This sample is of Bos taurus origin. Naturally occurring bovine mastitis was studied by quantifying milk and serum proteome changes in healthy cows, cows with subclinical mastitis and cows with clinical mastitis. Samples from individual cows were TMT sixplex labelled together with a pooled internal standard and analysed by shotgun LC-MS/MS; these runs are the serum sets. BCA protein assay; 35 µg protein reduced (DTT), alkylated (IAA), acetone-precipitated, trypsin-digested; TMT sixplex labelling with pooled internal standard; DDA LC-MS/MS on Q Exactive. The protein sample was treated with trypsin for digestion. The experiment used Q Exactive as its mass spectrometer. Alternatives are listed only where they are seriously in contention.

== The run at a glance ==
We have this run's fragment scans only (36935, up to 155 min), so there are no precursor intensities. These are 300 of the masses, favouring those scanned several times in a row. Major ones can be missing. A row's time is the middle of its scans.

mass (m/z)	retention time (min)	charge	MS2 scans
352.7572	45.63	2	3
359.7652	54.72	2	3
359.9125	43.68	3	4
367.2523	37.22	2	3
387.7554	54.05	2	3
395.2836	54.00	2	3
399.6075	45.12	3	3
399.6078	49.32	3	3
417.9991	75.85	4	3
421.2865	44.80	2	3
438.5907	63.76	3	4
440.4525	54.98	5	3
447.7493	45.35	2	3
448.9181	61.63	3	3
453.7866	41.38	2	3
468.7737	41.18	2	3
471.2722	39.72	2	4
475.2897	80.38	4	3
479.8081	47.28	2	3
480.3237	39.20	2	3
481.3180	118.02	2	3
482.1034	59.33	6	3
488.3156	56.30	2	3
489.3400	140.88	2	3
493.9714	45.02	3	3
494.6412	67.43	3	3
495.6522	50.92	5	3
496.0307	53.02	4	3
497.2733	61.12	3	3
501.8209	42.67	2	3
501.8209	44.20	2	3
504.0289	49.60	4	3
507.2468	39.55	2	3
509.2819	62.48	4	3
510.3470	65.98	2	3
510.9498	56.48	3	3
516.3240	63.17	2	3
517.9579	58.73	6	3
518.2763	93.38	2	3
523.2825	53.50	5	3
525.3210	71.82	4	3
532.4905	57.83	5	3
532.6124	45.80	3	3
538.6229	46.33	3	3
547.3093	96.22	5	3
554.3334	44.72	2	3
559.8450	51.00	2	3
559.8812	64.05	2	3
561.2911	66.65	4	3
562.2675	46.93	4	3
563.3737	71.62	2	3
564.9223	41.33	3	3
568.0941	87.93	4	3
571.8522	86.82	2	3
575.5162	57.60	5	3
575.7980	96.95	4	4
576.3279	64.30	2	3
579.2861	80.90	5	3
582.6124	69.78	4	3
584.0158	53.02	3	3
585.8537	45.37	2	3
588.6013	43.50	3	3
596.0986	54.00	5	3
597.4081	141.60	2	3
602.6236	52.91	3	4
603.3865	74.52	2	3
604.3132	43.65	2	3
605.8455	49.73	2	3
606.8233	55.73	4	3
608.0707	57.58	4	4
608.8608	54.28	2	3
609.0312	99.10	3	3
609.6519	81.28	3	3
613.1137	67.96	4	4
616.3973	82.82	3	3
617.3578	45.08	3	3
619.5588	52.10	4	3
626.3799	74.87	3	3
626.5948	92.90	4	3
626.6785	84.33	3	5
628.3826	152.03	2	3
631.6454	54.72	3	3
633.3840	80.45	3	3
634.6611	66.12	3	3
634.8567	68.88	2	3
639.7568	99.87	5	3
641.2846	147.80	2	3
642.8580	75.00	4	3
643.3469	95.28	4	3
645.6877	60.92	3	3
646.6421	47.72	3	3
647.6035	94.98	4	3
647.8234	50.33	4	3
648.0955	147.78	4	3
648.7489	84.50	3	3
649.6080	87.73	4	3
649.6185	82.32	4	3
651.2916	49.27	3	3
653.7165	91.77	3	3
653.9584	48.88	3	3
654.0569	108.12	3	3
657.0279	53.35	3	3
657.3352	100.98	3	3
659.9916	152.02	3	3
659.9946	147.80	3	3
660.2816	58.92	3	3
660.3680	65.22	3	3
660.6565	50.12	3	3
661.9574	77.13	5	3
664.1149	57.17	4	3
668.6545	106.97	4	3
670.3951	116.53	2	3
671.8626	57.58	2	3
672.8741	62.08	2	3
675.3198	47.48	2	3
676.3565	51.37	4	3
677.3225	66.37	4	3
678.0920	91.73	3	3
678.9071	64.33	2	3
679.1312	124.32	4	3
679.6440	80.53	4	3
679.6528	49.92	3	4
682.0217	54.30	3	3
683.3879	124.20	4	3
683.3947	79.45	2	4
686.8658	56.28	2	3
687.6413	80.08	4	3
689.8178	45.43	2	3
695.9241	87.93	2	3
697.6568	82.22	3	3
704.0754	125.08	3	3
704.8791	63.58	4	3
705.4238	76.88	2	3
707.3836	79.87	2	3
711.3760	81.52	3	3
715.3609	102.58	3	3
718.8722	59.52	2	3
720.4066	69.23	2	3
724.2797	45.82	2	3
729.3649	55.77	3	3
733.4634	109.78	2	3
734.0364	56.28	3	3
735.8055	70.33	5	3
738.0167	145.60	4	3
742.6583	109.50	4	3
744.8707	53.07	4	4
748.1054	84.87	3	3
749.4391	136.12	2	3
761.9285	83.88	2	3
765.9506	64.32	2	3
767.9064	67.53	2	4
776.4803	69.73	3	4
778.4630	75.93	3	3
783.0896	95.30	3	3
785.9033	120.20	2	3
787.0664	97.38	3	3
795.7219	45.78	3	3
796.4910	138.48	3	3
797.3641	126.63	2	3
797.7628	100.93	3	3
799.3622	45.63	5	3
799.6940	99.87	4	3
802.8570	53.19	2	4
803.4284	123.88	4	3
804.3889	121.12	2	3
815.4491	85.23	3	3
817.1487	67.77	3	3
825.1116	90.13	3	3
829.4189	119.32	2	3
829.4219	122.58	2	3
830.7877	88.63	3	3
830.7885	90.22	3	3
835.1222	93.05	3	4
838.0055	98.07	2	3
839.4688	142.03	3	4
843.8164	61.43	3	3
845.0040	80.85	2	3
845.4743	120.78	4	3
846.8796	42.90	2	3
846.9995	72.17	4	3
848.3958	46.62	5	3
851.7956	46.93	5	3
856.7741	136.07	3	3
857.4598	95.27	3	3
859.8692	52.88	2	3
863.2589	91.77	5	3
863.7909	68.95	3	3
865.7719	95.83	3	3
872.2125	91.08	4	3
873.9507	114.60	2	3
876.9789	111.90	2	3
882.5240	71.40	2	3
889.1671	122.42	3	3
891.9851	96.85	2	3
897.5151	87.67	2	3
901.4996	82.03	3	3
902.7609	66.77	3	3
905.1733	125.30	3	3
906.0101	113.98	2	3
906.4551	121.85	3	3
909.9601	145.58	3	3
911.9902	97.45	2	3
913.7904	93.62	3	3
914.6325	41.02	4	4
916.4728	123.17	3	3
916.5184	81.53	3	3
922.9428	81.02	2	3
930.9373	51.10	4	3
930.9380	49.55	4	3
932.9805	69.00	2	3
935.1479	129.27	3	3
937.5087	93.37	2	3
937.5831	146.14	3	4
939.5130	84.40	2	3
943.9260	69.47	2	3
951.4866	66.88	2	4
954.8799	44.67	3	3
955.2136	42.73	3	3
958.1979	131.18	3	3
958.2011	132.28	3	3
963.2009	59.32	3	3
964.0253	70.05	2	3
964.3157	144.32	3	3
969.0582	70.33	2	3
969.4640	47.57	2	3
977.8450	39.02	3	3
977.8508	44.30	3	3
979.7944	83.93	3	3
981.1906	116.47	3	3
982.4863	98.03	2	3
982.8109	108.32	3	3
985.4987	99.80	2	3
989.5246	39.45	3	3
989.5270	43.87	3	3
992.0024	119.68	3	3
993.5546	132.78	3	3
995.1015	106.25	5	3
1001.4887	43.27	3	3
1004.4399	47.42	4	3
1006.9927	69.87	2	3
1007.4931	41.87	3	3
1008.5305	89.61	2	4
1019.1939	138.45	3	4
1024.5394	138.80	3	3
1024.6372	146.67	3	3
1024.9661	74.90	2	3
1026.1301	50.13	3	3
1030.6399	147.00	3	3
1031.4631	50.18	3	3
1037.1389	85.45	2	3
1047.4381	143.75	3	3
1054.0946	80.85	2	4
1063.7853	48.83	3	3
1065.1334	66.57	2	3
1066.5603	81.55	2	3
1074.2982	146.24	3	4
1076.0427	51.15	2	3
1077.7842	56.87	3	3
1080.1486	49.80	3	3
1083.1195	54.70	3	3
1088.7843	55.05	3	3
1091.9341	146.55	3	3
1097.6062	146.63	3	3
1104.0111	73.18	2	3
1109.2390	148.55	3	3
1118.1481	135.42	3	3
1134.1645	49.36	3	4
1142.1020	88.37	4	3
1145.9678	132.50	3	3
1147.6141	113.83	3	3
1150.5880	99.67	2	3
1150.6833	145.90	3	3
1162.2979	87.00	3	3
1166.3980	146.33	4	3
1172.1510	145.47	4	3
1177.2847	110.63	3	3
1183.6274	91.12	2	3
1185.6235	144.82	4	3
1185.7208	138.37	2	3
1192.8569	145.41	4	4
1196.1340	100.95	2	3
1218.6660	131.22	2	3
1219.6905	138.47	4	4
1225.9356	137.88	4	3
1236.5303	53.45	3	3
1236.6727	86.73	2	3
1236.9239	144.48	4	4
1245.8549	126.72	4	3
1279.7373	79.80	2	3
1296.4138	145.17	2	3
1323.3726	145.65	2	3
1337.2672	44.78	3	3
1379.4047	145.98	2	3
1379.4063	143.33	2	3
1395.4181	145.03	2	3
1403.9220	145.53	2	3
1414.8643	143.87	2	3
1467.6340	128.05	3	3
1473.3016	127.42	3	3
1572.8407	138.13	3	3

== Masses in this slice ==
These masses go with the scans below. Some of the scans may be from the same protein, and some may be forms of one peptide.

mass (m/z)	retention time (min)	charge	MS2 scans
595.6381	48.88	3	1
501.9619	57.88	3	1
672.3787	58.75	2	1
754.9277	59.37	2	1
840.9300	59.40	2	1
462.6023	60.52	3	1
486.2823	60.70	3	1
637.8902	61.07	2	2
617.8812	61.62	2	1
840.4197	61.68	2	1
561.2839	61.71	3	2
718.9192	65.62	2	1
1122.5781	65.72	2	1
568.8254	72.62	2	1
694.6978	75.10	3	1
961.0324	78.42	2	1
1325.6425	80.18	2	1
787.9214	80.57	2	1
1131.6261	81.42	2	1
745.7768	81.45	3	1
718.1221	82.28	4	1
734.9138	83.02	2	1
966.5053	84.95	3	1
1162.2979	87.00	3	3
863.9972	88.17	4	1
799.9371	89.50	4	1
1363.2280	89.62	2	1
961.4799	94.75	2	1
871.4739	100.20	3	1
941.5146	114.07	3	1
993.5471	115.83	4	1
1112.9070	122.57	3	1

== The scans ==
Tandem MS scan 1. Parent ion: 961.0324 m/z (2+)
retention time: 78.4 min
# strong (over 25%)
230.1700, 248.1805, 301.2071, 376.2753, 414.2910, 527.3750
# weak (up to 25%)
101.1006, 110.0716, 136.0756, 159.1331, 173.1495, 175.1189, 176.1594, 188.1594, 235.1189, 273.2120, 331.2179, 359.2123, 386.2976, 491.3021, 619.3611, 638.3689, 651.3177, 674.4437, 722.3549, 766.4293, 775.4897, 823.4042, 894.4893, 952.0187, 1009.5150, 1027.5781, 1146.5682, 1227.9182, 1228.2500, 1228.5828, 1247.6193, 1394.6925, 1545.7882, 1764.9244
Likeliest peptide: [TMT6plex]-ALLFTHDQFQDK[TMT6plex]
Chance of being right: 99%
Source protein: Adiponectin (ADIPOQ, Q3Y5Z3)
Assignments:
mz,ion
230.1700,whole tag
376.2753,y1
414.2910,b2
301.2071,b1
527.3750,b3
110.0716,H immonium
674.4437,b4
1027.5781,b7
775.4897,b5
491.3021,y2
894.4893,y5
1146.5682,y7
273.2120,a1
1247.6193,y8
1009.5150,y6
386.2976,a2
1394.6925,y9
766.4293,y4
619.3611,y3
952.0187,p-H2O 2+
1545.7882,b11

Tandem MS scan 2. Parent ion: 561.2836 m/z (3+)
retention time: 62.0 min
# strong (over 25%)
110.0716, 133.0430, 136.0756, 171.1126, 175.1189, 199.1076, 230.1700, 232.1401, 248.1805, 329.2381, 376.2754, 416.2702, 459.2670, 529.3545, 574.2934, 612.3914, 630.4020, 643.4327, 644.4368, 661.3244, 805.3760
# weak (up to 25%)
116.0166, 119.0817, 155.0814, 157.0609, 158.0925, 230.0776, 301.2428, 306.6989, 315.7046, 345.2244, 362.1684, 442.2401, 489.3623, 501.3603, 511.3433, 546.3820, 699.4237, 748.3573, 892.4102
Likeliest peptide: [TMT6plex]-VSITC[Carbamidomethyl]SGSSN[Deamidated]NIGR
Chance of being right: 98%
Source protein: Ig-like domain-containing protein (G5E5V1)
Assignments:
mz,ion
416.2702,b2
529.3545,b3
230.1700,whole tag
459.2670,y4
133.0430,C(cam) immonium
630.4020,b4
612.3914,b4-H2O
574.2934,y5
661.3244,y6
175.1189,y1
329.2381,b1
805.3760,y8
171.1126,internal IG
232.1401,y2
501.3603,a3
892.4102,y9
748.3573,y7
345.2244,y3
301.2428,a1
158.0925,y1-NH3
230.0776,internal N[Deamidated]N
442.2401,y4-NH3
511.3433,b3-H2O

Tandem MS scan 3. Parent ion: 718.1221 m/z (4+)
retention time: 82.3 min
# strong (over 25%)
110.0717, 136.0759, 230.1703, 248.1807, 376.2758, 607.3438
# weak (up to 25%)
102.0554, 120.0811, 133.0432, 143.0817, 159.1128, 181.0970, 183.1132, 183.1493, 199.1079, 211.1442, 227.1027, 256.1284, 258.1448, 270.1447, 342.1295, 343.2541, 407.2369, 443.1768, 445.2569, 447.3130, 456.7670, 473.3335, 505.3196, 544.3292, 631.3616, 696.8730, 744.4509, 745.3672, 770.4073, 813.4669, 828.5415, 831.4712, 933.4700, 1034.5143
Likeliest peptide: [TMT6plex]-SQVSLSLSSVTTEDTATYYC[Carbamidomethyl]AK[TMT6plex]
Chance of being right: 99%
Source protein: Ig-like domain-containing protein (A5D7Q2)
Assignments:
mz,ion
230.1703,whole tag
136.0759,Y immonium
376.2758,y1
607.3438,y3
447.3130,y2
770.4073,y4
813.4669,b6-H2O
133.0432,C(cam) immonium
831.4712,b6
544.3292,b3
631.3616,b4
744.4509,b5
933.4700,y5
102.0554,E immonium
445.2569,b2
1034.5143,y6

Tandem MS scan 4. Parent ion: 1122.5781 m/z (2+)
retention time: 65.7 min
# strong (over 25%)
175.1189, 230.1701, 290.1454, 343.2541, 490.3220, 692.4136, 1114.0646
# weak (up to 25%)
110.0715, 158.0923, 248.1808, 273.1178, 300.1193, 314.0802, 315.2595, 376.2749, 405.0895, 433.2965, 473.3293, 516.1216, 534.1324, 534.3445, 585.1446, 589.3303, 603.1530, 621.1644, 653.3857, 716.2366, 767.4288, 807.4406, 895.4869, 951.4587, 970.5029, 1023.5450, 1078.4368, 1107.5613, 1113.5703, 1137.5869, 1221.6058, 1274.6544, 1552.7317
Likeliest peptide: [TMT6plex]-IFYNQQNHYDGTTGK[TMT6plex]
Chance of being right: 99%
Source protein: Adiponectin (ADIPOQ, Q3Y5Z3)
Assignments:
mz,ion
230.1701,whole tag
692.4136,y5
343.2541,b1
1114.0646,p-NH3 2+
490.3220,b2
315.2595,a1
807.4406,y6
970.5029,y7
433.2965,y2
376.2749,y1
653.3857,b3
1107.5613,y8
767.4288,b4
1552.7317,b10
534.3445,y3
1137.5869,b7
895.4869,b5
1113.5703,p-H2O 2+
1023.5450,b6
951.4587,y14 2+
1221.6058,y9
110.0715,H immonium
1274.6544,b8

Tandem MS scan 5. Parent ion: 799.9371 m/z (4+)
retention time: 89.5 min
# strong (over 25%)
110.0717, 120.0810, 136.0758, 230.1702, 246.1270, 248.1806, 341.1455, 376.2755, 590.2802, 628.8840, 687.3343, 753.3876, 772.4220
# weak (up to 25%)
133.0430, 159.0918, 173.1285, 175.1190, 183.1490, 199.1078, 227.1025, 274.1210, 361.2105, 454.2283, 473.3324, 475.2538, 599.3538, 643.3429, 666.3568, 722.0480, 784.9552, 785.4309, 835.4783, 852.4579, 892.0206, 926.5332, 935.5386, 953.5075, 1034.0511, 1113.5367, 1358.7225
Likeliest peptide: [TMT6plex]-ESGPSLVK[TMT6plex]PSQTLSLTC[Carbamidomethyl]TVSGFSLRS
Chance of being right: 90%
Source protein: a variant or close relative of Ig-like domain-containing protein (A5D7Q2)
Assignments:
mz,ion
628.8840,b8 2+
230.1702,whole tag
120.0810,F immonium
753.3876,y7
666.3568,y6
935.5386,b14 2+
926.5332,b14-H2O 2+
133.0430,C(cam) immonium
835.4783,b12 2+
852.4579,y8
953.5075,y9
784.9552,b11 2+
892.0206,b13 2+
1113.5367,y10

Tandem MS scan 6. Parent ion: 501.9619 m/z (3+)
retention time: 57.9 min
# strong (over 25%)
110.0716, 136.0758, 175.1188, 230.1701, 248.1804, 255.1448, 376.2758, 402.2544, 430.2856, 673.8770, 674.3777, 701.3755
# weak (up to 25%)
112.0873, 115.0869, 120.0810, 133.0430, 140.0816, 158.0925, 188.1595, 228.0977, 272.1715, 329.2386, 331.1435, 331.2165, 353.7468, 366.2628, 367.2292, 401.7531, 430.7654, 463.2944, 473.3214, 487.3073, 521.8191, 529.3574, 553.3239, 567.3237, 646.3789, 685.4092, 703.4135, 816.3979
Likeliest peptide: [TMT6plex]-TK[TMT6plex]N[Deamidated]GLC[Carbamidomethyl]VPR
Chance of being right: 99%
Source protein: Apolipoprotein M (APOM, F1MYX2)
Assignments:
mz,ion
402.2544,b3 2+
230.1701,whole tag
701.3755,y6
255.1448,y2-NH3
175.1188,y1
133.0430,C(cam) immonium
567.3237,b6 2+
487.3073,b5 2+
272.1715,y2
158.0925,y1-NH3
430.7654,b4 2+
112.0873,R-NH3 immonium
331.1435,internal GLC[Carbamidomethyl]
816.3979,y7
331.2165,b1

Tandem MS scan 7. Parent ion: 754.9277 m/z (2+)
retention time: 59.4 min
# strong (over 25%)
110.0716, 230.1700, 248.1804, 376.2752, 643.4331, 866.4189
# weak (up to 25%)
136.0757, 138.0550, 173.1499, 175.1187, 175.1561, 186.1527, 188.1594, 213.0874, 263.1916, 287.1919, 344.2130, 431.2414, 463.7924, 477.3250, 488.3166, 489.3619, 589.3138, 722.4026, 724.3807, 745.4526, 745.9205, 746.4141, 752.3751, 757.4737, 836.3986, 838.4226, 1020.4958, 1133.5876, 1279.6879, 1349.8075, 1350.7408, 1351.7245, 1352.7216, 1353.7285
Likeliest peptide: [TMT6plex]-GGSTGYNPGLK[TMT6plex]
Chance of being right: 99%
Source protein: a variant or close relative of Ig-like domain-containing protein (A5D7Q2)
Assignments:
mz,ion
230.1700,whole tag
376.2752,y1
643.4331,y4
866.4189,b7
752.3751,b6
136.0757,Y immonium
589.3138,b5
724.3807,a6
746.4141,p-NH3 2+
745.9205,p-H2O 2+
757.4737,y5
287.1919,b1
489.3619,y2
838.4226,a7
1020.4958,b9
1133.5876,b10
431.2414,b3
344.2130,b2

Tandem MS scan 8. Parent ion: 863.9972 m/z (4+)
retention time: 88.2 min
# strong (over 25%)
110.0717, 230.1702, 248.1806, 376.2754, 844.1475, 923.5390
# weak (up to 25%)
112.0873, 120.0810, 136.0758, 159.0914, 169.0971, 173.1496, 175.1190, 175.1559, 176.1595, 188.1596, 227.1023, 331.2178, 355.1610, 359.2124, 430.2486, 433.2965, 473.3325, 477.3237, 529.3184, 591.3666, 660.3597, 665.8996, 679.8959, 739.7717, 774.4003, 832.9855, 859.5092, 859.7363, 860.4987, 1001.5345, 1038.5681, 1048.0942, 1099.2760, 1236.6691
Likeliest peptide: [TMT6plex]-EAVMNINK[TMT6plex]PGSLFK[TMT6plex]PTN[Deamidated]GFLETK[TMT6plex]
Chance of being right: 98%
Source protein: Vitamin K-dependent protein S (PROS1, P07224)
Assignments:
mz,ion
230.1702,whole tag
923.5390,y6
844.1475,b17 3+
376.2754,y1
120.0810,F immonium
679.8959,b8 2+
529.3184,b3
477.3237,y2
359.2124,b1
430.2486,b2
1048.0942,y15 2+
774.4003,b5
1236.6691,y9
739.7717,b14 3+
1038.5681,y7
660.3597,b4
859.7363,p-NH3 4+
331.2178,a1
1001.5345,b7

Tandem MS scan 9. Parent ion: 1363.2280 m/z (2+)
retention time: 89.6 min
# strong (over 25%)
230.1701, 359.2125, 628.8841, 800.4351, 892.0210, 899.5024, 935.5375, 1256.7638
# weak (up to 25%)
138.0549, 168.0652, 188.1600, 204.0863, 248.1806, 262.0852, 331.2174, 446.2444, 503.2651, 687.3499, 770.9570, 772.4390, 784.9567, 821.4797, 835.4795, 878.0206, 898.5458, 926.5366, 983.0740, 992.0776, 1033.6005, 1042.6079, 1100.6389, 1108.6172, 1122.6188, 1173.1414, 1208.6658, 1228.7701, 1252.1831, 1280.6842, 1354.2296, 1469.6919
Likeliest peptide: [TMT6plex]-ESGPSLVK[TMT6plex]PSQTLSLTC[Carbamidomethyl]TASGF
Chance of being right: 99%
Source protein: Ig-like domain-containing protein (A5D7Q2)
Assignments:
mz,ion
230.1701,whole tag
1256.7638,b8
899.5024,b7
935.5375,b14 2+
800.4351,b6
359.2125,b1
892.0210,b13 2+
835.4795,b12 2+
992.0776,b15 2+
1042.6079,b16 2+
503.2651,b3
446.2444,b2
1208.6658,b19 2+
1252.1831,b20 2+
1173.1414,b18 2+
687.3499,b5
784.9567,b11 2+
926.5366,b14-H2O 2+
772.4390,a6
331.2174,a1
1354.2296,p-H2O 2+
983.0740,b15-H2O 2+
1228.7701,a8
1122.6188,b17 2+
262.0852,internal TC[Carbamidomethyl]
1033.6005,b16-H2O 2+
1469.6919,y14
1280.6842,b21 2+

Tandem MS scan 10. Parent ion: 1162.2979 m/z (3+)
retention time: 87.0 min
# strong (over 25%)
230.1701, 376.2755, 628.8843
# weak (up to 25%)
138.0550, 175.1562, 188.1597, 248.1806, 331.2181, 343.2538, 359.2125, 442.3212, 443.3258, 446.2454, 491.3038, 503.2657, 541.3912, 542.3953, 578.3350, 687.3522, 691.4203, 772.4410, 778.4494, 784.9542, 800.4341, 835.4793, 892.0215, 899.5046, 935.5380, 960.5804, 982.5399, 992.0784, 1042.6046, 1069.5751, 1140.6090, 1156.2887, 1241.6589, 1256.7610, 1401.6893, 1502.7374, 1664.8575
Against scan 9, the neutral mass is about 759.43 Da heavier. The peaks in common include scan 9's b7, b8, b11 2+, b12 2+, b13 2+, b14 2+, b15 2+ and b16 2+.
Likeliest peptide: [TMT6plex]-ESGPSLVK[TMT6plex]PSQTLSLTC[Carbamidomethyl]TASGFSLSDK[TMT6plex]
Chance of being right: 99%
Source protein: a variant or close relative of Ig-like domain-containing protein (A5D7Q2)
Assignments:
mz,ion
230.1701,whole tag
376.2755,y1
628.8843,b8 2+
359.2125,b1
578.3350,y3
899.5046,b7
1069.5751,y8
800.4341,b6
1256.7610,b8
778.4494,y5
935.5380,b14 2+
982.5399,y7
892.0215,b13 2+
446.2454,b2
835.4793,b12 2+
331.2181,a1
491.3038,y2
503.2657,b3
784.9542,b11 2+
687.3522,b5
1140.6090,y9
691.4203,y4
1156.2887,p-H2O 3+
992.0784,b15 2+
1241.6589,y10
1502.7374,y12
1401.6893,y11
1042.6046,b16 2+
772.4410,a6

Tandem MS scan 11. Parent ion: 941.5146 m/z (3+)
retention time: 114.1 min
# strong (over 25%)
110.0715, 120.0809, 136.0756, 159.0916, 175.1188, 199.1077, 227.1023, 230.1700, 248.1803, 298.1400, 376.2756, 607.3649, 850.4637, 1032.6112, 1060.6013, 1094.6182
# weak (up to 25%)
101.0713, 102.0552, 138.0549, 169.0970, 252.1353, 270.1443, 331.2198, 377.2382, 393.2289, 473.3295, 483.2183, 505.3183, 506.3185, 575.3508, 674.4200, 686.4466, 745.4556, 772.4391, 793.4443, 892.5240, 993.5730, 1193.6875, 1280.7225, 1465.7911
Likeliest peptide: [TMT6plex]-YLTWGPLPEAGQSVTTFAVTSVLR
Chance of being right: 99%
Source protein: Ig-like domain-containing protein (A5D7Q2)
Assignments:
mz,ion
120.0809,F immonium
230.1700,whole tag
1060.6013,b7
175.1188,y1
850.4637,b5
227.1023,internal PE
136.0756,Y immonium
1094.6182,y10
159.0916,W immonium
1032.6112,a7
199.1077,internal PE-CO
607.3649,b3
298.1400,internal PEA
506.3185,b2
101.0713,Q immonium
1280.7225,y12
793.4443,b4
892.5240,y8
745.4556,y7
993.5730,y9
575.3508,y5
674.4200,y6
393.2289,b1
483.2183,internal PEAGQ
1193.6875,y11
102.0552,E immonium
1465.7911,y14

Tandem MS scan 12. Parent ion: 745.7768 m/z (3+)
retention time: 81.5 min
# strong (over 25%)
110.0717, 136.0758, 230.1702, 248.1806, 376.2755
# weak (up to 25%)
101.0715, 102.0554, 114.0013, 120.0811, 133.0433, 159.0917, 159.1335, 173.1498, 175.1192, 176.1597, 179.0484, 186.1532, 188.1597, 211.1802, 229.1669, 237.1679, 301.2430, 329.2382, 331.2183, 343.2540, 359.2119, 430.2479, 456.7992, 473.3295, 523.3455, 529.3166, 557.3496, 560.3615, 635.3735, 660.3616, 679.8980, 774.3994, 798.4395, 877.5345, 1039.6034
Compared with scan 8, the neutral mass is about 1217.65 Da lighter. The peaks in common include that scan's b1, b2, b3, b4, b5, b8 2+ and y1.
Likeliest peptide: [TMT6plex]-EAVMNINK[TMT6plex]PGSLFK[TMT6plex]
Chance of being right: 99%
Source protein: Vitamin K-dependent protein S (PROS1, P07224)
Assignments:
mz,ion
230.1702,whole tag
376.2755,y1
120.0811,F immonium
877.5345,y6
359.2119,b1
679.8980,b8 2+
102.0554,E immonium
430.2479,b2
529.3166,b3
523.3455,y2
774.3994,b5
331.2183,a1
660.3616,b4

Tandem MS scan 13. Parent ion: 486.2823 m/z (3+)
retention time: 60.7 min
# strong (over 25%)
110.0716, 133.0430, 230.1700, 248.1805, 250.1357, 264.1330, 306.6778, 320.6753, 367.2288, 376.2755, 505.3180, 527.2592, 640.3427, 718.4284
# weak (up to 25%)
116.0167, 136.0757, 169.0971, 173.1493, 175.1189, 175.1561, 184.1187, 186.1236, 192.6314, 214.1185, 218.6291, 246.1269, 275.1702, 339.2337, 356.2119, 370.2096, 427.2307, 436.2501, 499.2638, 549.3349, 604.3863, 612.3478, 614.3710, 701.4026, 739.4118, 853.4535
Likeliest peptide: [TMT6plex]-HC[Carbamidomethyl]LVNVEK[TMT6plex]
Chance of being right: 99%
Source protein: Vitamin K-dependent protein S (PROS1, P07224)
Assignments:
mz,ion
230.1700,whole tag
527.2592,b2
505.3180,y2
264.1330,b2 2+
367.2288,b1
376.2755,y1
133.0430,C(cam) immonium
640.3427,b3
718.4284,y4
110.0716,H immonium
320.6753,b3 2+
604.3863,y3
186.1236,internal VN-CO
499.2638,a2
339.2337,a1
739.4118,b4
701.4026,y4-NH3
214.1185,internal VN
612.3478,a3
427.2307,b5 2+
853.4535,b5
370.2096,b4 2+
184.1187,b1 2+

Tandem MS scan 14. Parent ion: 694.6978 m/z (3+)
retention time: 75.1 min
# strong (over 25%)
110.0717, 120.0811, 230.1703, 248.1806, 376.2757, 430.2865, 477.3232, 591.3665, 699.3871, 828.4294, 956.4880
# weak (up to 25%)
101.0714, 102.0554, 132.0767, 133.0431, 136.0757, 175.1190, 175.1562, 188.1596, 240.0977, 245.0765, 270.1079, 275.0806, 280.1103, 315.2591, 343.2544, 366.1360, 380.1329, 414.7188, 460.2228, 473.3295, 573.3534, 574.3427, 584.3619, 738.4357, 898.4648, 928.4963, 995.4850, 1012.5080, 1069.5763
Likeliest peptide: [TMT6plex]-LSPGDEQINC[Carbamidomethyl]FNTK[TMT6plex] with an M+1 precursor
Chance of being right: 99%
Source protein: Extracellular matrix protein 1 (ECM1, A0ABI0P3X9)
Assignments:
mz,ion
230.1703,whole tag
376.2757,y1
699.3871,b5
430.2865,b2
956.4880,b7
591.3665,y3
477.3232,y2
120.0811,F immonium
828.4294,b6
738.4357,y4
102.0554,E immonium
343.2544,b1
584.3619,b4
133.0431,C(cam) immonium
1012.5080,y6
101.0714,Q immonium
270.1079,internal PGD
898.4648,y5
574.3427,y3-NH3
275.0806,internal NC[Carbamidomethyl]
928.4963,a7
315.2591,a1
245.0765,internal DE
1069.5763,b8
995.4850,y6-NH3
573.3534,y3-H2O

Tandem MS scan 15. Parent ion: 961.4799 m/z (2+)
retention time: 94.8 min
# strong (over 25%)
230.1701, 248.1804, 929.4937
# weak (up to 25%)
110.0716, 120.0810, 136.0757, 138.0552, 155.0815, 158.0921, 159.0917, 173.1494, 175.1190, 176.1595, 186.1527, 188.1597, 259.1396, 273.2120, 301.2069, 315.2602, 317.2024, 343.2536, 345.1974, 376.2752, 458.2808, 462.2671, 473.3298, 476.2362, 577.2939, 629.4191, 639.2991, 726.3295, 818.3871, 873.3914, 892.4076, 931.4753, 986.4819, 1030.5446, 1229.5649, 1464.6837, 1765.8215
Likeliest peptide: [TMT6plex]-LDC[Carbamidomethyl]AELVWEDSVTR
Chance of being right: 99%
Source protein: Extracellular matrix protein 1 (ECM1, A0ABI0P3X9)
Assignments:
mz,ion
230.1701,whole tag
462.2671,y4
175.1190,y1
159.0917,W immonium
458.2808,b2
818.3871,b5
1030.5446,b7
931.4753,b6
343.2536,b1
259.1396,y2-NH3
315.2602,a1
1464.6837,y12
158.0921,y1-NH3
577.2939,y5
892.4076,y7

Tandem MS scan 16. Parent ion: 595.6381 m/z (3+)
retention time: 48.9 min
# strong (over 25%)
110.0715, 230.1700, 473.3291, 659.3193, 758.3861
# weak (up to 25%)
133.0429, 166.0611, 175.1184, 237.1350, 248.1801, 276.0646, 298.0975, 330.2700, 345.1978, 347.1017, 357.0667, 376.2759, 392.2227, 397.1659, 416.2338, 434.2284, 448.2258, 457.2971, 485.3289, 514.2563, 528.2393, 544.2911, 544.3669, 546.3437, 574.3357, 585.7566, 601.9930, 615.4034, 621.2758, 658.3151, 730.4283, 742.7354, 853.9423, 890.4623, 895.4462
Likeliest peptide: [TMT6plex]-DAQDVHC[Carbamidomethyl]DAAPK[TMT6plex]
Chance of being right: 99%
Source protein: Biotinidase (BTD, A6QQ07)
Assignments:
mz,ion
110.0715,H immonium
659.3193,b4
230.1700,whole tag
473.3291,y2
758.3861,b5
585.7566,b8 2+
376.2759,y1
890.4623,y6
730.4283,y5
615.4034,y4
621.2758,b9 2+
237.1350,internal VH
133.0429,C(cam) immonium
514.2563,y7 2+
448.2258,b6 2+
544.3669,y3
347.1017,internal C[Carbamidomethyl]DA
544.2911,b3
416.2338,b2
298.0975,internal HC[Carbamidomethyl]
345.1978,b1
528.2393,b7 2+
895.4462,b6
276.0646,internal C[Carbamidomethyl]D
397.1659,internal VHC[Carbamidomethyl]

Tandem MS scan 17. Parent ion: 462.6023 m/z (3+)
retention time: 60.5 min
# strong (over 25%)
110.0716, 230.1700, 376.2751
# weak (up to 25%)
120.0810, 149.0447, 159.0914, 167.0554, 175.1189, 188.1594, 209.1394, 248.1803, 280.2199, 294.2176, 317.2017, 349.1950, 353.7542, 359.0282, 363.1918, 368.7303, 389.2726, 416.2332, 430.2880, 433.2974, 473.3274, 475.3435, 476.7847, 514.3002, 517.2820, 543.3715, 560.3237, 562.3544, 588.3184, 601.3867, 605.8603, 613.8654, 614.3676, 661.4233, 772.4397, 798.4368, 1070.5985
Likeliest peptide: [TMT6plex]-ADTAHVWK[TMT6plex]
Chance of being right: 99%
Source protein: Prenylcysteine oxidase 1 (PCYOX1, F1N2K1)
Assignments:
mz,ion
110.0716,H immonium
230.1700,whole tag
376.2751,y1
588.3184,b4
562.3544,y2
517.2820,b3
416.2332,b2
560.3237,a4
661.4233,y3
363.1918,b5 2+
476.7847,y6-H2O 2+
159.0914,W immonium

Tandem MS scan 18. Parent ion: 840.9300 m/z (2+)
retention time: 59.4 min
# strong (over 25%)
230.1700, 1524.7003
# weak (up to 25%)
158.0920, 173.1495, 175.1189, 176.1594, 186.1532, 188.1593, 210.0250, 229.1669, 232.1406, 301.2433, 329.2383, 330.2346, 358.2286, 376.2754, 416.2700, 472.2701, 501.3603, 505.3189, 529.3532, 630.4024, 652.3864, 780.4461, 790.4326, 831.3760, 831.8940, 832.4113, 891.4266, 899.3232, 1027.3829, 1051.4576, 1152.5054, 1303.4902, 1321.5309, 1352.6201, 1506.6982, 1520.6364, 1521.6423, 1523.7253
Against scan 2, the neutral mass is about 0.98 Da lighter. Shared peaks include scan 2's b1, b2, b3, b4, y1 and y2. Moved by the same mass: that scan's y9 to 891.4266.
Likeliest peptide: [TMT6plex]-VSITC[Carbamidomethyl]SGSSNNIGR
Chance of being right: 99%
Source protein: Ig-like domain-containing protein (G5E5V1)
Assignments:
mz,ion
230.1700,whole tag
329.2383,b1
301.2433,a1
1352.6201,y13
416.2700,b2
175.1189,y1
1152.5054,y11
832.4113,p-NH3 2+
529.3532,b3
630.4024,b4
1051.4576,y10
891.4266,y9
232.1406,y2
501.3603,a3
790.4326,b5
158.0920,y1-NH3

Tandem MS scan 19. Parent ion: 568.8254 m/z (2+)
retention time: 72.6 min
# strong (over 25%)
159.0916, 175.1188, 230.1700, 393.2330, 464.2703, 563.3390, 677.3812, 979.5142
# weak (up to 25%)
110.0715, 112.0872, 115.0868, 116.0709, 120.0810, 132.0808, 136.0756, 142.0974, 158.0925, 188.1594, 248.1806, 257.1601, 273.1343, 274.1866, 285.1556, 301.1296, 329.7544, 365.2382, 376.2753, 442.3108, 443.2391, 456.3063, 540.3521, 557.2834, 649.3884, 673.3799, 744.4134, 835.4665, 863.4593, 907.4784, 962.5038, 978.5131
Likeliest peptide: [TMT6plex]-YGINWVR
Chance of being right: 98%
Source protein: Ig-like domain-containing protein (A5D7Q2)
Assignments:
mz,ion
159.0916,W immonium
175.1188,y1
230.1700,whole tag
677.3812,b4
563.3390,b3
393.2330,b1
136.0756,Y immonium
158.0925,y1-NH3
863.4593,b5
744.4134,y6
257.1601,y2-NH3
835.4665,a5
365.2382,a1
112.0872,R-NH3 immonium
301.1296,internal NW
443.2391,y3-NH3
273.1343,internal NW-CO
285.1556,internal GIN
557.2834,y4-NH3
274.1866,y2
649.3884,a4

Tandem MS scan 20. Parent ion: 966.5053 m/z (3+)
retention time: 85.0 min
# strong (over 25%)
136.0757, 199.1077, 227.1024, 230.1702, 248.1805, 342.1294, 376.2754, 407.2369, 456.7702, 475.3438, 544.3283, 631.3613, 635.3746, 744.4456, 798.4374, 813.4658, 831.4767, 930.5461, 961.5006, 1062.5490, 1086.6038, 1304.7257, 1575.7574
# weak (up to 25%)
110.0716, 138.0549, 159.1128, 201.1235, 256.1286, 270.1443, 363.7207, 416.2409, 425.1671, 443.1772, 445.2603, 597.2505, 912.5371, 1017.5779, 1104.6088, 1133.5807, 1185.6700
Likeliest peptide: [TMT6plex]-SQVSLSLNSVTTEDTATYYC[Carbamidomethyl]AK[TMT6plex] with an M+1 precursor
Chance of being right: 70%
Other possibilities: [TMT6plex]-SQVSLSLN[Deamidated]SVTTEDTATYYC[Carbamidomethyl]AK[TMT6plex] (5%); none of these (25%)
Deamidation and a 13C precursor both add about 1 Da.
Source protein: a variant or close relative of Ig-like domain-containing protein (A5D7Q2), if the peptide is right
Assignments, taking the likeliest candidate:
mz,ion
376.2754,y1
230.1702,whole tag
831.4767,b6
744.4456,b5
136.0757,Y immonium
813.4658,b6-H2O
631.3613,b4
544.3283,b3
445.2603,b2

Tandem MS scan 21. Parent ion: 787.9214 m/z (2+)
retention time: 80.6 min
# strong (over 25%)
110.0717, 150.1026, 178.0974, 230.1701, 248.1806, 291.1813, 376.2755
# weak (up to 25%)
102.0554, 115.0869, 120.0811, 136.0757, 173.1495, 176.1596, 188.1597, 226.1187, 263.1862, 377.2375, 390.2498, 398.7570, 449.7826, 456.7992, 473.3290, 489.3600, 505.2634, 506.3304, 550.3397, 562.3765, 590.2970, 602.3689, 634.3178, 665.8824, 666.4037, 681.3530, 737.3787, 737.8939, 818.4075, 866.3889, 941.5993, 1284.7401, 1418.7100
Likeliest peptide: [TMT6plex]-FC[Carbamidomethyl]EAEFSVK[TMT6plex]
Chance of being right: 90%
Source protein: Extracellular matrix protein 1 (ECM1, A0ABI0P3X9)
Assignments:
mz,ion
230.1701,whole tag
376.2755,y1
120.0811,F immonium
866.3889,b5
377.2375,b1
562.3765,y3
102.0554,E immonium

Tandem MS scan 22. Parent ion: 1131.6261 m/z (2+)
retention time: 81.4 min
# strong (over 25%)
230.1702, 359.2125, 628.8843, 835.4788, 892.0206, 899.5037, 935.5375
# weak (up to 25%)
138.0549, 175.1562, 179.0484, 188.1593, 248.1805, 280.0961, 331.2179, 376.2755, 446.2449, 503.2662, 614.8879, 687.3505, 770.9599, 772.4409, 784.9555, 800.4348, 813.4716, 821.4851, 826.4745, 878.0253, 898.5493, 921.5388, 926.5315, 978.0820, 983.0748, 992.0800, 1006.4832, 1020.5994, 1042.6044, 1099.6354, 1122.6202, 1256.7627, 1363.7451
Compared with scan 9, the neutral mass is about 463.20 Da lighter. Shared peaks include scan 9's b7, b8, b11 2+, b12 2+, b13 2+, b14 2+, b15 2+ and b16 2+. Moved by the same mass: that scan's y14 to 1006.4832 (y9 here).
Likeliest peptide: [TMT6plex]-ESGPSLVK[TMT6plex]PSQTLSLTC[Carbamidomethyl]
Chance of being right: 99%
Source protein: Ig-like domain-containing protein (A5D7Q2)
Assignments:
mz,ion
230.1702,whole tag
628.8843,b8 2+
935.5375,b14 2+
359.2125,b1
835.4788,b12 2+
899.5037,b7
892.0206,b13 2+
1256.7627,b8
800.4348,b6
280.0961,y2
992.0800,b15 2+
784.9555,b11 2+
1042.6044,b16 2+
446.2449,b2
331.2179,a1
179.0484,y1
1122.6202,p-H2O 2+
503.2662,b3
687.3505,b5
926.5315,b14-H2O 2+
772.4409,a6
983.0748,b15-H2O 2+
1363.7451,y10
1006.4832,y9
826.4745,b12-H2O 2+

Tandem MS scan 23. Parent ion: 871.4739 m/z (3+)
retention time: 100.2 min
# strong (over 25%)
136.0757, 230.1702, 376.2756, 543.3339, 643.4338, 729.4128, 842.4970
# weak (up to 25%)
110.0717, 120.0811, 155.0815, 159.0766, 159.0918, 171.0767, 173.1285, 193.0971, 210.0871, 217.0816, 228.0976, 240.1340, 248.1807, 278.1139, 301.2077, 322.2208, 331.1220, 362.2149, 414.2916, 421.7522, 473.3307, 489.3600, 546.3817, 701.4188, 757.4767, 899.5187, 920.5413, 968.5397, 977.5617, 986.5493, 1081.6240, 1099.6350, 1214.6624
Likeliest peptide: [TMT6plex]-ALEWLGGIC[Carbamidomethyl]GGGSTSFNPSLK[TMT6plex] with an M+3 precursor
Chance of being right: 85%
Other possibilities: none of these (15%)
Source protein: a variant or close relative of Ig-like domain-containing protein (A5D7Q2)
Assignments:
mz,ion
376.2756,y1
230.1702,whole tag
729.4128,b4
543.3339,b3
842.4970,b5
899.5187,b6
489.3600,y2
159.0918,W immonium
120.0811,F immonium
301.2077,b1
414.2916,b2
701.4188,a4

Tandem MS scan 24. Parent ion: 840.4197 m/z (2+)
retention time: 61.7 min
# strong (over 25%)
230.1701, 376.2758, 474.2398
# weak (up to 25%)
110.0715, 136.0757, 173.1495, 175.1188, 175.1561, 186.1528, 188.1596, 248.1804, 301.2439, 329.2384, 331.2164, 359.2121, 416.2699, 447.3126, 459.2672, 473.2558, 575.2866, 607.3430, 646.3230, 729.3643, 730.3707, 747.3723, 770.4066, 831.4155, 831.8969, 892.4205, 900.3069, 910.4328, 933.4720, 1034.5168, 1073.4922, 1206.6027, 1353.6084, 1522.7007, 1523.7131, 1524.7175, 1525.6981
Against scan 3, this peptide measures about 1189.63 Da lighter. Recurring here: scan 3's y1, y2, y3, y4, y5 and y6.
Likeliest peptide: [TMT6plex]-EDTATYYC[Carbamidomethyl]AK[TMT6plex]
Chance of being right: 99%
Source protein: Ig-like domain-containing protein (A5D7Q2)
Assignments:
mz,ion
230.1701,whole tag
376.2758,y1
474.2398,b2
359.2121,b1
747.3723,b5
575.2866,b3
447.3126,y2
910.4328,b6
770.4066,y4
607.3430,y3
646.3230,b4
136.0757,Y immonium
331.2164,a1
933.4720,y5
831.4155,p-H2O 2+
1206.6027,y8
1034.5168,y6
1073.4922,b7
892.4205,b6-H2O
729.3643,b5-H2O

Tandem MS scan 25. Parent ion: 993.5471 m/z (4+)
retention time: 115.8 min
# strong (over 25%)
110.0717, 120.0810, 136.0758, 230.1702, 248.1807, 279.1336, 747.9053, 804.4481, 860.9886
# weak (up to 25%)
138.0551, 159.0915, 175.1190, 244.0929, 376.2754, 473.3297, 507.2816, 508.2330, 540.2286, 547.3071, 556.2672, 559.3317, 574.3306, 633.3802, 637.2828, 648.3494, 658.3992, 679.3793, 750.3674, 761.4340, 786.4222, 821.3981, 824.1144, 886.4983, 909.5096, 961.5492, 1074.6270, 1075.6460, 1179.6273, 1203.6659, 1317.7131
Likeliest peptide: [TMT6plex]-DLGNTFRPQVHLLPPPSEELALNELVTLTC[Carbamidomethyl]LVR
Chance of being right: 90%
Source protein: Ig-like domain-containing protein (A5D7Q2)
Assignments:
mz,ion
860.9886,b13 2+
230.1702,whole tag
120.0810,F immonium
804.4481,b12 2+
110.0717,H immonium
747.9053,b11 2+
961.5492,y8
175.1190,y1
637.2828,internal PPPSEE
1317.7131,y11
786.4222,b19 3+
648.3494,y5
1074.6270,y9
761.4340,y6
540.2286,internal PPSEE
547.3071,y4
909.5096,b14 2+
824.1144,b20 3+
574.3306,b13 3+
679.3793,b10 2+
244.0929,internal NE
1203.6659,y10

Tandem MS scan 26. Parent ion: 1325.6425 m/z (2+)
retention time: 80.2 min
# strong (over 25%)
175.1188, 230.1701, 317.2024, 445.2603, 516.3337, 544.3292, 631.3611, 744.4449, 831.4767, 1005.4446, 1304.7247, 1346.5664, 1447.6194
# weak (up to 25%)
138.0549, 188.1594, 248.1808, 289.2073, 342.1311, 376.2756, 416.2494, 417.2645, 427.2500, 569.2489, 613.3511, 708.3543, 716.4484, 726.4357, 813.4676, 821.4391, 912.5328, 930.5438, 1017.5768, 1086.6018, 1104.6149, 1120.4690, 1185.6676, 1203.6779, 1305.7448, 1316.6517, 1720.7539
Likeliest peptide: [TMT6plex]-SQVSLSVSSVTPEDTATYYC[Carbamidomethyl]AR
Chance of being right: 99%
Source protein: a variant or close relative of Ig-like domain-containing protein (A5D7Q2)
Assignments:
mz,ion
230.1701,whole tag
445.2603,b2
1005.4446,y8
631.3611,b4
544.3292,b3
831.4767,b6
317.2024,b1
744.4449,b5
1346.5664,y11
175.1188,y1
516.3337,a3
1304.7247,b11
1447.6194,y12
930.5438,b7
1720.7539,y15
417.2645,a2
1017.5768,b8
912.5328,b7-H2O
813.4676,b6-H2O
1185.6676,b10-H2O
1316.6517,p-H2O 2+
1203.6779,b10
1120.4690,y9
716.4484,a5
1104.6149,b9
1086.6018,b9-H2O
726.4357,b5-H2O
289.2073,a1
613.3511,b4-H2O
569.2489,y4
342.1311,internal PED
427.2500,b2-H2O

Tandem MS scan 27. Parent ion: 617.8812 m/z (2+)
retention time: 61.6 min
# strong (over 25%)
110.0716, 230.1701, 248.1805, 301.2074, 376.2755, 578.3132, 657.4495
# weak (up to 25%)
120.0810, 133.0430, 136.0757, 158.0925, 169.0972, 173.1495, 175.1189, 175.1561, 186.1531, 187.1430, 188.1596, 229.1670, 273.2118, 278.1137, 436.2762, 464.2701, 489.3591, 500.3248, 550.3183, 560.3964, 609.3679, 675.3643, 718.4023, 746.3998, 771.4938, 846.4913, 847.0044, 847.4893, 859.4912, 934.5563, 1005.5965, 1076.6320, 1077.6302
Likeliest peptide: [TMT6plex]-AYNPALK[TMT6plex]
Chance of being right: 99%
Source protein: Ig-like domain-containing protein (A5D7Q2)
Assignments:
mz,ion
230.1701,whole tag
376.2755,y1
657.4495,y4
301.2074,b1
578.3132,b3
273.2118,a1
464.2701,b2
489.3591,y2
136.0757,Y immonium
746.3998,b5
550.3183,a3
771.4938,y5
436.2762,a2
934.5563,y6
609.3679,p-NH3 2+
859.4912,b6
560.3964,y3
675.3643,b4
169.0972,internal PA
278.1137,internal YN

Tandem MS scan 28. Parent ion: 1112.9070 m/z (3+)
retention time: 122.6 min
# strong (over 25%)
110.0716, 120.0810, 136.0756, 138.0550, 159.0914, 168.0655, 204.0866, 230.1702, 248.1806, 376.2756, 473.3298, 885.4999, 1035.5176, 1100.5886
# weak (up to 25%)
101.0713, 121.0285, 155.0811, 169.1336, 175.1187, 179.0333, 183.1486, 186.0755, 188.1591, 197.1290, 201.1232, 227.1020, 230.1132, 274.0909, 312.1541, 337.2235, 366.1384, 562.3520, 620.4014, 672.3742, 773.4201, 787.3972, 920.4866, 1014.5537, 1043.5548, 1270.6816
Likeliest peptide: [TMT6plex]-EELATFDPVDNIVFNMAVGSAPMQLQLR with an M+2 precursor
Chance of being right: 85%
Other possibilities: none of these (15%)
Source protein: Apolipoprotein M (APOM, F1MYX2)
Assignments:
mz,ion
230.1702,whole tag
120.0810,F immonium
1035.5176,b7
885.4999,y7
1100.5886,y10
312.1541,internal DPV
175.1187,y1
101.0713,Q immonium
672.3742,b4
1270.6816,y12
773.4201,b5
920.4866,b6
1043.5548,y9

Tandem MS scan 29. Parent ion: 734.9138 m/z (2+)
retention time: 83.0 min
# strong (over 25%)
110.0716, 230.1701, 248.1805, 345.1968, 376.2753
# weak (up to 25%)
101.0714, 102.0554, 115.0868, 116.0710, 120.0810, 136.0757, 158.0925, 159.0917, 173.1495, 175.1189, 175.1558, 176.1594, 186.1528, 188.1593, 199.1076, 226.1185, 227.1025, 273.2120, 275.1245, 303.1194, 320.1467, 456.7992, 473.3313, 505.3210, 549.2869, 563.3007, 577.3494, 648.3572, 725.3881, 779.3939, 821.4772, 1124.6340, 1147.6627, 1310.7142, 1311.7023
Likeliest peptide: [TMT6plex]-N[Deamidated]GFVMLSNK[TMT6plex]
Chance of being right: 99%
Source protein: Vitamin K-dependent protein S (PROS1, P07224)
Assignments:
mz,ion
230.1701,whole tag
345.1968,b1
376.2753,y1
120.0810,F immonium
1124.6340,y8
577.3494,y3
648.3572,b4
779.3939,b5
549.2869,b3
821.4772,y5

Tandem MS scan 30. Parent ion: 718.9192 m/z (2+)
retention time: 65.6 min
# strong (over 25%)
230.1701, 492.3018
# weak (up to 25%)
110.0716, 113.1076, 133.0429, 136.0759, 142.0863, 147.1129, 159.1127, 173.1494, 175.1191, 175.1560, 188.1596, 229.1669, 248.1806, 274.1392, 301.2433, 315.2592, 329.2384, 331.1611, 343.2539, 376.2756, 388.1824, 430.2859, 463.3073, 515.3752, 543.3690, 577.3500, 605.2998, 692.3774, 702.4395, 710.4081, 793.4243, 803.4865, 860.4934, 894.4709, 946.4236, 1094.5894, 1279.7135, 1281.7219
Likeliest peptide: [TMT6plex]-LSITTDNSK[TMT6plex]
Chance of being right: 75%
Other possibilities: none of these (25%)
Assignments:
mz,ion
230.1701,whole tag
343.2539,b1
430.2859,b2
577.3500,y3
315.2592,a1
376.2756,y1
894.4709,y6
860.4934,b6
1094.5894,y8
463.3073,y2
543.3690,b3
710.4081,p-NH3 2+
515.3752,a3
692.3774,y4
793.4243,y5

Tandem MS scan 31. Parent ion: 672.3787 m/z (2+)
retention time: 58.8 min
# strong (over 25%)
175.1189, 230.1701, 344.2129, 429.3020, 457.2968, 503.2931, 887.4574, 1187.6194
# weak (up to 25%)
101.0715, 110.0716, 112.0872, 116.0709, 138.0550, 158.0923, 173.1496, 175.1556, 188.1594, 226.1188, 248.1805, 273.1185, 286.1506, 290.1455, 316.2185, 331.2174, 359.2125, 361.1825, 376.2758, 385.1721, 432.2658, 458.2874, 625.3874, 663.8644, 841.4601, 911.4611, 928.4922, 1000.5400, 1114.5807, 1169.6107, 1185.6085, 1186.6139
Likeliest peptide: [TMT6plex]-NLPATDSIQR
Chance of being right: 99%
Source protein: Extracellular matrix protein 1 (ECM1, A0ABI0P3X9)
Assignments:
mz,ion
175.1189,y1
230.1701,whole tag
344.2129,b1
503.2931,y4
457.2968,b2
887.4574,y8
429.3020,a2
841.4601,b6
316.2185,a1
286.1506,y2-NH3
158.0923,y1-NH3
928.4922,b7
911.4611,b7-NH3
112.0872,R-NH3 immonium
663.8644,p-NH3 2+
1000.5400,y9
625.3874,b4
385.1721,internal PATD
101.0715,Q immonium

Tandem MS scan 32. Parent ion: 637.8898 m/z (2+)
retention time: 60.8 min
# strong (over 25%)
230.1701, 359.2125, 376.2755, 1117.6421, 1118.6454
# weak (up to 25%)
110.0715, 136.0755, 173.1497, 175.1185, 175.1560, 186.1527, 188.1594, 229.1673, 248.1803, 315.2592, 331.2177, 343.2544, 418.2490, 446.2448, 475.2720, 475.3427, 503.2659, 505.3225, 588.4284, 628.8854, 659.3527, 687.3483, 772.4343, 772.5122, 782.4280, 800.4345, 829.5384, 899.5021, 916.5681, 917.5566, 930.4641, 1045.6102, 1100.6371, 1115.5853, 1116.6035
Relative to scan 22, this peptide measures about 987.47 Da lighter. Recurring here: scan 22's b1, b2, b3, b5, b6 and b7. Shifted by that mass: scan 22's y10 to 376.2755 (y1 here).
Likeliest peptide: [TMT6plex]-ESGPSLVK[TMT6plex]
Chance of being right: 99%
Source protein: Ig-like domain-containing protein (A5D7Q2)
Assignments:
mz,ion
230.1701,whole tag
376.2755,y1
359.2125,b1
331.2177,a1
916.5681,y7
475.3427,y2
899.5021,b7
800.4345,b6
503.2659,b3
446.2448,b2
687.3483,b5
829.5384,y6
628.8854,p-H2O 2+
772.4343,a6
588.4284,y3
772.5122,y5
418.2490,a2
659.3527,a5
782.4280,b6-H2O
475.2720,a3

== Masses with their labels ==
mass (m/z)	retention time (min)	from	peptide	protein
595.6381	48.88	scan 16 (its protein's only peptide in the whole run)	[TMT6plex]-DAQDVHC[Carbamidomethyl]DAAPK[TMT6plex]	BTD (rests on one peptide)
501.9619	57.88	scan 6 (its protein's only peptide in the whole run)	[TMT6plex]-TK[TMT6plex]N[Deamidated]GLC[Carbamidomethyl]VPR	APOM (rests on one peptide)
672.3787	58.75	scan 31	[TMT6plex]-NLPATDSIQR	ECM1
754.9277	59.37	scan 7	[TMT6plex]-GGSTGYNPGLK[TMT6plex]	a variant or close relative of Ig-like domain-containing protein (A5D7Q2)
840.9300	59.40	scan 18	[TMT6plex]-VSITC[Carbamidomethyl]SGSSNNIGR	Ig-like domain-containing protein (G5E5V1)
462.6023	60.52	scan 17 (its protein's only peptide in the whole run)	[TMT6plex]-ADTAHVWK[TMT6plex]	PCYOX1 (rests on one peptide)
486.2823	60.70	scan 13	[TMT6plex]-HC[Carbamidomethyl]LVNVEK[TMT6plex]	PROS1
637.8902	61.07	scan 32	[TMT6plex]-ESGPSLVK[TMT6plex]	Ig-like domain-containing protein (A5D7Q2)
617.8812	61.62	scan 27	[TMT6plex]-AYNPALK[TMT6plex]	Ig-like domain-containing protein (A5D7Q2)
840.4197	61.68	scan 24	[TMT6plex]-EDTATYYC[Carbamidomethyl]AK[TMT6plex]	Ig-like domain-containing protein (A5D7Q2)
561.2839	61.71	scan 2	[TMT6plex]-VSITC[Carbamidomethyl]SGSSN[Deamidated]NIGR	Ig-like domain-containing protein (G5E5V1)
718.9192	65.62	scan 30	[TMT6plex]-LSITTDNSK[TMT6plex] (uncertain)	-
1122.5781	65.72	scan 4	[TMT6plex]-IFYNQQNHYDGTTGK[TMT6plex]	ADIPOQ
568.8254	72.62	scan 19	[TMT6plex]-YGINWVR	Ig-like domain-containing protein (A5D7Q2)
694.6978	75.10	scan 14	[TMT6plex]-LSPGDEQINC[Carbamidomethyl]FNTK[TMT6plex] with an M+1 precursor	ECM1
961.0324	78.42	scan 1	[TMT6plex]-ALLFTHDQFQDK[TMT6plex]	ADIPOQ
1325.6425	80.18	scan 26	[TMT6plex]-SQVSLSVSSVTPEDTATYYC[Carbamidomethyl]AR	a variant or close relative of Ig-like domain-containing protein (A5D7Q2)
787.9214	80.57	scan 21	[TMT6plex]-FC[Carbamidomethyl]EAEFSVK[TMT6plex]	ECM1
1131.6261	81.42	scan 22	[TMT6plex]-ESGPSLVK[TMT6plex]PSQTLSLTC[Carbamidomethyl]	Ig-like domain-containing protein (A5D7Q2)
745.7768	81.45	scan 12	[TMT6plex]-EAVMNINK[TMT6plex]PGSLFK[TMT6plex]	PROS1
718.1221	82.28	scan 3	[TMT6plex]-SQVSLSLSSVTTEDTATYYC[Carbamidomethyl]AK[TMT6plex]	Ig-like domain-containing protein (A5D7Q2)
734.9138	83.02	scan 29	[TMT6plex]-N[Deamidated]GFVMLSNK[TMT6plex]	PROS1
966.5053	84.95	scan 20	[TMT6plex]-SQVSLSLNSVTTEDTATYYC[Carbamidomethyl]AK[TMT6plex] with an M+1 precursor (uncertain)	a variant or close relative of Ig-like domain-containing protein (A5D7Q2), if the peptide is right
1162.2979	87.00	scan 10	[TMT6plex]-ESGPSLVK[TMT6plex]PSQTLSLTC[Carbamidomethyl]TASGFSLSDK[TMT6plex]	a variant or close relative of Ig-like domain-containing protein (A5D7Q2)
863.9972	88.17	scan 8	[TMT6plex]-EAVMNINK[TMT6plex]PGSLFK[TMT6plex]PTN[Deamidated]GFLETK[TMT6plex]	PROS1
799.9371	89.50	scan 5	[TMT6plex]-ESGPSLVK[TMT6plex]PSQTLSLTC[Carbamidomethyl]TVSGFSLRS	a variant or close relative of Ig-like domain-containing protein (A5D7Q2)
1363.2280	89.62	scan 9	[TMT6plex]-ESGPSLVK[TMT6plex]PSQTLSLTC[Carbamidomethyl]TASGF	Ig-like domain-containing protein (A5D7Q2)
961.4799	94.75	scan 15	[TMT6plex]-LDC[Carbamidomethyl]AELVWEDSVTR	ECM1
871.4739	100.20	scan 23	[TMT6plex]-ALEWLGGIC[Carbamidomethyl]GGGSTSFNPSLK[TMT6plex] with an M+3 precursor	a variant or close relative of Ig-like domain-containing protein (A5D7Q2)
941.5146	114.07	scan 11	[TMT6plex]-YLTWGPLPEAGQSVTTFAVTSVLR	Ig-like domain-containing protein (A5D7Q2)
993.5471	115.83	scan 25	[TMT6plex]-DLGNTFRPQVHLLPPPSEELALNELVTLTC[Carbamidomethyl]LVR	Ig-like domain-containing protein (A5D7Q2)
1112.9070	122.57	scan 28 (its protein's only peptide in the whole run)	[TMT6plex]-EELATFDPVDNIVFNMAVGSAPMQLQLR with an M+2 precursor	APOM (rests on one peptide)

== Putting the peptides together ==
- Scans 1 and 4: 2 peptides of Adiponectin (ADIPOQ, Q3Y5Z3). These scans cover residues 130-144 and 176-187 of its 240 residues.
- Scans 3, 5, 7, 9, 10, 11, 19, 22, 23, 24, 25, 26, 27 and 32: 14 peptides of Ig-like domain-containing protein (A5D7Q2) or of its close relatives. Scan 20 may belong here too.
- Scans 6 and 28: 2 peptides of Apolipoprotein M (APOM, F1MYX2). These scans cover residues 86-113 and 118-126 of its 216 residues.
- Scans 8, 12, 13 and 29: 4 peptides of Vitamin K-dependent protein S (PROS1, P07224). These scans cover residues 188-196, 402-424 and 474-481 of its 675 residues.
- Scans 14, 15, 21 and 31: 4 peptides of Extracellular matrix protein 1 (ECM1, A0ABI0P3X9). These scans cover residues 264-286, 358-367 and 523-536 of its 574 residues.